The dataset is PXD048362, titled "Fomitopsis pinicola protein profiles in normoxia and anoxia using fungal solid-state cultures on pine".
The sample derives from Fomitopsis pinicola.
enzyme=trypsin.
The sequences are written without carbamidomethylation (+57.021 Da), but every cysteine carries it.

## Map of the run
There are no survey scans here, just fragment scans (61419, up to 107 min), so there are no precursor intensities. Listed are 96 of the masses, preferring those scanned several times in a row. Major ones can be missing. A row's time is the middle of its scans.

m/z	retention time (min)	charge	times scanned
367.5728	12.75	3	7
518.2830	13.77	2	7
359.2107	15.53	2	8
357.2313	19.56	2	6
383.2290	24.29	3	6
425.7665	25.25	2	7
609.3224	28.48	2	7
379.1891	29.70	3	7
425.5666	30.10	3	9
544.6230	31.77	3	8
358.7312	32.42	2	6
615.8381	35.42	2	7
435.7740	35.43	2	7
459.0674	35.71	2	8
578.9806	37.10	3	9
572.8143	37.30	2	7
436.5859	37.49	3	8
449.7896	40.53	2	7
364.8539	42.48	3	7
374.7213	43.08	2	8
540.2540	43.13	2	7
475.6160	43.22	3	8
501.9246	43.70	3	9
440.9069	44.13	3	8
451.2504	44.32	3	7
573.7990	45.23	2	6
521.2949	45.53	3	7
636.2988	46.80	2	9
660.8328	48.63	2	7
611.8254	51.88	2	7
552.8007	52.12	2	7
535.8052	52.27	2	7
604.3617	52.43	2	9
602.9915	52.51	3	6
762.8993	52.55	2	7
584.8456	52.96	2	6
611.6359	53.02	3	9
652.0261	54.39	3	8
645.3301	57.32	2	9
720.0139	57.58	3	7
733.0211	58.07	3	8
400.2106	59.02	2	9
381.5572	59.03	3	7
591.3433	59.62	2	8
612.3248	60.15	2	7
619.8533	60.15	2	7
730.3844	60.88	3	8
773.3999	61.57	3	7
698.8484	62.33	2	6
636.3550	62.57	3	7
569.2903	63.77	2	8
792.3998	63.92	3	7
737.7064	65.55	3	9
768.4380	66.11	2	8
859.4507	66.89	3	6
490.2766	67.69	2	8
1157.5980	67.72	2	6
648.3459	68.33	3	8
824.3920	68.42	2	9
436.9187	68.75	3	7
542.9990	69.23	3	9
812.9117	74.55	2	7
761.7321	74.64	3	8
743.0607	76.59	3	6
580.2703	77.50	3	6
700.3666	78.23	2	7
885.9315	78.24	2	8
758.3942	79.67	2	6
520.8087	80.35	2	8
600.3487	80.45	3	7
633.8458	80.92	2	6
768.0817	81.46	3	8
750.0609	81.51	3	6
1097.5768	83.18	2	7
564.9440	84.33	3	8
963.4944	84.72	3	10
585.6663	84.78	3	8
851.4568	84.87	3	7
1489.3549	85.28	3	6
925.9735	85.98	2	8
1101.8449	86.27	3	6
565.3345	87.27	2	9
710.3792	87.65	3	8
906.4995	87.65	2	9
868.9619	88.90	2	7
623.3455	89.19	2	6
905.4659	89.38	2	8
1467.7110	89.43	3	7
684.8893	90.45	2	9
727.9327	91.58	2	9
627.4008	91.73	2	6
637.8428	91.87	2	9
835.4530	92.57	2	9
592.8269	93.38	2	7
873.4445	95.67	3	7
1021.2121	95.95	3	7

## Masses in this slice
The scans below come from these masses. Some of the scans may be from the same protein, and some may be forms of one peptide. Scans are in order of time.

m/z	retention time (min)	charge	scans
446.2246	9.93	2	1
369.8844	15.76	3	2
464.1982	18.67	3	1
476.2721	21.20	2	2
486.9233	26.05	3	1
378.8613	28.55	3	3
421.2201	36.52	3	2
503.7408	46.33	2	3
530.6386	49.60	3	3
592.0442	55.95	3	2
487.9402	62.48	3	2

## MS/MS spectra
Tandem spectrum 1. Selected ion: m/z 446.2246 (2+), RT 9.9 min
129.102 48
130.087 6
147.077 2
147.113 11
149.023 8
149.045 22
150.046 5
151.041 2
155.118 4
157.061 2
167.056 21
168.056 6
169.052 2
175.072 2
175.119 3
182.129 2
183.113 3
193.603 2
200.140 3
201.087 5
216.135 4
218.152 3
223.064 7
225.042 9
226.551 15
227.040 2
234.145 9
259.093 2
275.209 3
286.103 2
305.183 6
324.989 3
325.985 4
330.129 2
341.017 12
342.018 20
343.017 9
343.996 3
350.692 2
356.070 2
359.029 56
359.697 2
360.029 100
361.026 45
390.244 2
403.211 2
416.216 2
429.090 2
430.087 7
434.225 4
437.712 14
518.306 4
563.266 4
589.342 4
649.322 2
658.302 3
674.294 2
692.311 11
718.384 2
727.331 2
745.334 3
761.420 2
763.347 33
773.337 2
Possible peptides:
1. KAEEEASK - 0.99
Fragment ions:
ion	m/z
y(1)	147.113
y(2)	234.145
y(3)	305.183
y(4)	434.225
y(5)	563.266
y(6)	692.311
y(7)	763.347
b(2)	200.140
b(6)	658.302
b(7)	745.334
y(1)-H2O	129.102
y(1)-NH3	130.087
y(2)-H2O	216.135
y(4)-H2O	416.216
y(6)-H2O	674.294
b(2)-H2O	182.129
b(2)-NH3	183.113
b(7)-H2O	727.331
precursor-NH3++	437.712
int. AEE	330.129

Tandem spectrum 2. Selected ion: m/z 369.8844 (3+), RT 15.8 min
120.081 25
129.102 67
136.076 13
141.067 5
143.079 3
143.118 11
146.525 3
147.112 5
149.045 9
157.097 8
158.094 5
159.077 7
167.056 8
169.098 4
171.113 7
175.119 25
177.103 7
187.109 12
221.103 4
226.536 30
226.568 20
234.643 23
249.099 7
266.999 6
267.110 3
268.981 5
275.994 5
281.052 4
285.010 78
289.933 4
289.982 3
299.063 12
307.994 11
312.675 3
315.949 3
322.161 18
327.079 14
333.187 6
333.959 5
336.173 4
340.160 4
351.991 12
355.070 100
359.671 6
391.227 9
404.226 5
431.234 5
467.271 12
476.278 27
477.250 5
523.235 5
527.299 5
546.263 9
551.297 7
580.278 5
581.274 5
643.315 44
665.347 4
Possible peptides:
1. GVGIVVDHRR - 0.85
Fragment ions:
ion	m/z
y(1)	175.119
y(3)++	234.643
y(6)++	391.227
y(8)++	476.278
b(2)	157.097
b(9)++	467.271
y(1)-NH3	158.094
y(5)-NH3	665.347
a(2)	129.102

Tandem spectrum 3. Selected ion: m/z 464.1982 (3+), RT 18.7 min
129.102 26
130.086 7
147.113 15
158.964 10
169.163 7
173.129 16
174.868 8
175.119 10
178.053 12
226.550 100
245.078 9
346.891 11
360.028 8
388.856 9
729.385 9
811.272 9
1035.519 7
Possible peptides: no reliable match

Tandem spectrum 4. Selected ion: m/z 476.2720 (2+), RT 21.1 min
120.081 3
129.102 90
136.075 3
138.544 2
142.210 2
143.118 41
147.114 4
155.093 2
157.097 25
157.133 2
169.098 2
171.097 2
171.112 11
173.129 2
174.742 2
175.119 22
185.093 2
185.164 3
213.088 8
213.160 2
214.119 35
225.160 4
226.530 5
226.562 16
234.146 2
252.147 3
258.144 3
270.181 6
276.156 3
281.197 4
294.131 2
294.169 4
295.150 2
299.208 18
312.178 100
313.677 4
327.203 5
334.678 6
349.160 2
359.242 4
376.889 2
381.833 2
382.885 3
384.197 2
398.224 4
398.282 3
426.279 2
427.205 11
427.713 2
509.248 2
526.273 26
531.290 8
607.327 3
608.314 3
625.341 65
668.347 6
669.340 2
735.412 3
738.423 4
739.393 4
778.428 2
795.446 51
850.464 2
Against scan 2, this peptide measures about 156.10 Da lighter. Shared peaks include scan 2's b(2) and y(1). Shifted by that mass, divided by the ion's charge: that scan's y(8)++ to 398.224 (y(7)++ here).
Possible peptides:
1. GVGIVVDHR - 0.99
Fragment ions:
ion	m/z
y(1)	175.119
y(2)	312.178
y(3)	427.205
y(4)	526.273
y(5)	625.341
y(6)	738.423
y(7)	795.446
y(7)++	398.224
b(2)	157.097
b(3)	214.119
b(4)	327.203
y(2)-H2O	294.169
y(2)-NH3	295.150
y(4)-NH3	509.248
y(5)-H2O	607.327
y(5)-NH3	608.314
a(2)	129.102
a(4)	299.208
int. GI-CO	143.118
int. GI	171.112
int. IV-CO	185.164
int. IV	213.160
int. VGI	270.181

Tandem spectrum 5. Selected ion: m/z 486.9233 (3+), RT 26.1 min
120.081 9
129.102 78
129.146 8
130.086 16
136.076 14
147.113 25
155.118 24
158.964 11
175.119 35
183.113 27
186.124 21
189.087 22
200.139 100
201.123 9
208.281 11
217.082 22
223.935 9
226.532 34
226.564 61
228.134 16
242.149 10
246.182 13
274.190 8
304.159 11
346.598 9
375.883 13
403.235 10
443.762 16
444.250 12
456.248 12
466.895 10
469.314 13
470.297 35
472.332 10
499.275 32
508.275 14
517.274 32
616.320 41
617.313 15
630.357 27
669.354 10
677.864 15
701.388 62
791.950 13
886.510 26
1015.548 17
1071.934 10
Possible peptides:
1. NLSEEGKALNVER - 0.99
Fragment ions:
ion	m/z
y(1)	175.119
y(2)	304.159
y(3)	403.235
y(4)	517.274
y(5)	630.357
y(6)	701.388
y(8)	886.510
y(8)++	443.762
y(9)	1015.548
y(9)++	508.275
y(11)++	616.320
b(2)	228.134
y(9)-H2O++	499.275
a(2)	200.139
int. LS-H2O	183.113
int. GK	186.124
int. SE-CO	189.087
int. LS	201.123
int. SE	217.082
int. LNVE	456.248

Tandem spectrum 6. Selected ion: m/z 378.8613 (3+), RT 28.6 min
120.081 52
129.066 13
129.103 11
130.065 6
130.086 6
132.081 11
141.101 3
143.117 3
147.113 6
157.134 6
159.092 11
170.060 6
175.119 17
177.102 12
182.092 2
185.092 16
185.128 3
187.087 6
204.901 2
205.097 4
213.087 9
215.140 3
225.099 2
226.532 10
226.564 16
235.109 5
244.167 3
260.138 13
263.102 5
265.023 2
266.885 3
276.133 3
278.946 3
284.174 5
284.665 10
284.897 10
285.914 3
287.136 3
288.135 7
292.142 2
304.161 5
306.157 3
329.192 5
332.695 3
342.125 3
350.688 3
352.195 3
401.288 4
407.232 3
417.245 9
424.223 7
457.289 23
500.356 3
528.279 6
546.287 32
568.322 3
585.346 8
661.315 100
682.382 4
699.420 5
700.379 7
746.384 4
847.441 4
Possible peptides:
1. TWFDQPGRK - 0.99
Fragment ions:
ion	m/z
y(1)	147.113
y(4)	457.289
y(5)	585.346
y(6)	700.379
y(6)++	350.688
y(7)	847.441
y(7)++	424.223
b(2)	288.135
y(1)-H2O	129.103
y(1)-NH3	130.086
y(5)-NH3	568.322
y(5)-NH3++	284.665
a(2)	260.138
imm. F	120.081
imm. W	159.092

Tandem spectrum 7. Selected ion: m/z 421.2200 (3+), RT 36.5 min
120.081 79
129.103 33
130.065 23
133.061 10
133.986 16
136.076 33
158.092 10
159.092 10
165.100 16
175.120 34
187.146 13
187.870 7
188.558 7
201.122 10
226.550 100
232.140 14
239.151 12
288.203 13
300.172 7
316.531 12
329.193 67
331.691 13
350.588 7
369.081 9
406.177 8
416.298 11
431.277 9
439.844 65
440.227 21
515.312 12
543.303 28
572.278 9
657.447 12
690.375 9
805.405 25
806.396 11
Possible peptides:
1. VRTWFDQPGR - 0.99
Fragment ions:
ion	m/z
y(1)	175.120
y(2)	232.140
y(3)	329.193
y(3)++	165.100
y(5)	572.278
b(4)	543.303
b(5)	690.375
b(6)	805.405
y(1)-NH3	158.092
y(4)-NH3	440.227
b(2)-NH3	239.151
b(2)-NH3++	120.081
a(4)	515.312
imm. W	159.092

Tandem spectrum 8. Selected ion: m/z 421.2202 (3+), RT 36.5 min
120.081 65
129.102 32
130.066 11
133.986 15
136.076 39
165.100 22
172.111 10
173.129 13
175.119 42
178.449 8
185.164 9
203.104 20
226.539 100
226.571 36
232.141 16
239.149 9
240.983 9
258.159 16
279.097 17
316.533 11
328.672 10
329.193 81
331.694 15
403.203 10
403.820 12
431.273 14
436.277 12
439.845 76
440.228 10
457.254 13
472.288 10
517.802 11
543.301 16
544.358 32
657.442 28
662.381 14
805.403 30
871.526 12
Same precursor as scan 7 and at about the same time. The peaks in common include scan 7's b(4), b(6), y(1), y(2), y(3) and y(3)++.
Possible peptides:
1. VRTWFDQPGR - 0.98
Fragment ions:
ion	m/z
y(1)	175.119
y(2)	232.141
y(3)	329.193
y(3)++	165.100
y(4)	457.254
b(4)	543.301
b(6)	805.403
b(6)++	403.203
y(4)-NH3	440.228
b(2)-NH3	239.149
b(2)-NH3++	120.081

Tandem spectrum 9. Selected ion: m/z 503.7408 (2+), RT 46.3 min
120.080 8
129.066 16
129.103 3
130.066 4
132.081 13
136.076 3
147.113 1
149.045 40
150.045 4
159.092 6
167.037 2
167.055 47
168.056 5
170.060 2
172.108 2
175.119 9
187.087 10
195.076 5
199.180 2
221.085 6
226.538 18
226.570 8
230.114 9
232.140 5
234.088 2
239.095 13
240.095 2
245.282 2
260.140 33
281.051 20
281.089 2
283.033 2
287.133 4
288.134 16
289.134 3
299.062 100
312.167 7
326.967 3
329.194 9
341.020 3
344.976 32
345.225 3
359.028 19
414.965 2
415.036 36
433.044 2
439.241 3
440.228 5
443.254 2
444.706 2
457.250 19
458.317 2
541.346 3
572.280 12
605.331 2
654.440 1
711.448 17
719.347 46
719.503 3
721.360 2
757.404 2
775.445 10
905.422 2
Against scan 6, the neutral mass is about 128.10 Da lighter. The peaks in common include that scan's b(2). Moved by the same mass: that scan's y(4) to 329.194 (y(3) here), y(5) to 457.250 (y(4) here), y(6) to 572.280 (y(5) here), y(7) to 719.347 (y(6) here).
Possible peptides:
1. TWFDQPGR - 0.99
Fragment ions:
ion	m/z
y(1)	175.119
y(2)	232.140
y(3)	329.194
y(4)	457.250
y(5)	572.280
y(6)	719.347
y(7)	905.422
b(2)	288.134
y(3)-NH3	312.167
y(4)-H2O	439.241
y(4)-NH3	440.228
y(7)-NH3++	444.706
a(2)	260.140
imm. F	120.080
imm. W	159.092

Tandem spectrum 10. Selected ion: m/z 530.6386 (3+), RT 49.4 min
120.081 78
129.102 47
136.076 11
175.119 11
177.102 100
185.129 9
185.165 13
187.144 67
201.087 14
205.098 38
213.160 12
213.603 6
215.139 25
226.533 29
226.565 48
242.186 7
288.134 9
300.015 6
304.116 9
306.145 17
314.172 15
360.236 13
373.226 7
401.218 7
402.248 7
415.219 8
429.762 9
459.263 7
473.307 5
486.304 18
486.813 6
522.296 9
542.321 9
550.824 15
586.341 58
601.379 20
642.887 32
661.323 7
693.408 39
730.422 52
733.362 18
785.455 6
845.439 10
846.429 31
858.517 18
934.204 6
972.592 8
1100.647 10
Possible peptides:
1. GFTLAELKEAGIGRK - 0.99
Fragment ions:
ion	m/z
y(3)	360.236
y(6)	601.379
y(7)	730.422
y(8)	858.517
y(8)++	429.762
y(9)++	486.304
y(10)	1100.647
y(10)++	550.824
y(11)++	586.341
y(12)++	642.887
y(13)++	693.408
b(2)	205.098
b(3)	306.145
y(1)-H2O	129.102
b(3)-H2O	288.134
b(4)-H2O	401.218
a(2)	177.102
int. LA	185.129
int. TL-CO	187.144
int. AE	201.087
int. TL	215.139
int. LK	242.186
int. LAE	314.172
int. TLAE	415.219
imm. F	120.081

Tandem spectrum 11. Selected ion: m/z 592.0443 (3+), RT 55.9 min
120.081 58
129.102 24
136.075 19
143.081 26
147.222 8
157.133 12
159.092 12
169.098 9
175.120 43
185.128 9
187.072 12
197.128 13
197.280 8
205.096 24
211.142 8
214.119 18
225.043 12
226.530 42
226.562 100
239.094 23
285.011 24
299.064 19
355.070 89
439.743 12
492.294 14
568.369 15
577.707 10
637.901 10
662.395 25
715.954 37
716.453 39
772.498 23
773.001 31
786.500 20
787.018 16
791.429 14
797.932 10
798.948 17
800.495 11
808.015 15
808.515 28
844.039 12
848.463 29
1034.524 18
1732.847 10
Possible peptides:
1. AAALGVRPLTLLRPAVR - 0.60
Fragment ions:
ion	m/z
y(1)	175.120
y(10)++	568.369
b(2)	143.081
b(3)	214.119
b(16)++	800.495
y(11)-NH3++	637.901
y(13)-NH3++	715.954
y(14)-NH3++	772.498
y(15)-NH3++	808.015
y(13)-NH3++ iso1	716.453
y(14)-NH3++ iso1	773.001
y(15)-NH3++ iso1	808.515
Further peaks fit a co-eluting peptide: FGEGEAVVFAR (2+, m/z 591.30): b(2) 205.096, y(4) 492.294, y(6) 662.395, y(8) 848.463, y(10) 1034.524

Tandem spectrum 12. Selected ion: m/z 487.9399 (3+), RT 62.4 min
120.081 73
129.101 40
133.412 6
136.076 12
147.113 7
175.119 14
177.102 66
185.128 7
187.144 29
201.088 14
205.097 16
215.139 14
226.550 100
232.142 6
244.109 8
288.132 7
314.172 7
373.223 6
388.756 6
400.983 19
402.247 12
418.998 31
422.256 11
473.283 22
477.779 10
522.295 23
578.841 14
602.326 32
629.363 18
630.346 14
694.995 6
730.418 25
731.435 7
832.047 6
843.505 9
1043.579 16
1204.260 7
Relative to scan 10, this peptide measures about 128.10 Da lighter. The peaks in common include scan 10's b(2). Moved by the same mass, divided by the ion's charge: that scan's y(3) to 232.142 (y(2) here), y(6) to 473.283 (y(5) here), y(7) to 602.326 (y(6) here), y(8) to 730.418 (y(7) here), y(9)++ to 422.256 (y(8)++ here).
Possible peptides:
1. GFTLAELKEAGIGR - 0.99
Fragment ions:
ion	m/z
y(1)	175.119
y(2)	232.142
y(4)	402.247
y(5)	473.283
y(6)	602.326
y(7)	730.418
y(8)	843.505
y(8)++	422.256
y(10)	1043.579
y(10)++	522.295
y(11)++	578.841
y(12)++	629.363
b(2)	205.097
b(3)-H2O	288.132
a(2)	177.102
int. LA	185.128
int. TL-CO	187.144
int. AE	201.088
int. TL	215.139
int. LAE	314.172
imm. F	120.081

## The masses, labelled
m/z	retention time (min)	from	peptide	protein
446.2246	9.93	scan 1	KAEEEASK	60S ribosomal protein L13 (S8EI22)
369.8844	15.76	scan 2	GVGIVVDHRR	60S ribosomal protein L13 (S8EI22)
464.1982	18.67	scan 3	unknown	-
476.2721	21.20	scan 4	GVGIVVDHR	60S ribosomal protein L13 (S8EI22)
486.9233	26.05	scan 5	NLSEEGKALNVER	60S ribosomal protein L13 (S8EI22)
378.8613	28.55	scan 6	TWFDQPGRK	60S ribosomal protein L13 (S8EI22)
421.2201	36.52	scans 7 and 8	VRTWFDQPGR	60S ribosomal protein L13 (S8EI22)
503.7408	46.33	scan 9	TWFDQPGR	60S ribosomal protein L13 (S8EI22)
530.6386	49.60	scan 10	GFTLAELKEAGIGRK	60S ribosomal protein L13 (S8EI22)
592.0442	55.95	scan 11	AAALGVRPLTLLRPAVR (uncertain)	60S ribosomal protein L13 (S8EI22), if the peptide is right
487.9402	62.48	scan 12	GFTLAELKEAGIGR	60S ribosomal protein L13 (S8EI22)

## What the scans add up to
- Scans 1, 2, 4, 5, 6, 7, 8, 9, 10 and 12: 9 peptides of 60S ribosomal protein L13 (FOMPIDRAFT_1028210, S8EI22, Fomitopsis schrenkii). These scans cover residues 22-32, 74-88, 92-101, 103-115 and 199-206 of its 208 residues. Scan 11 may belong here too.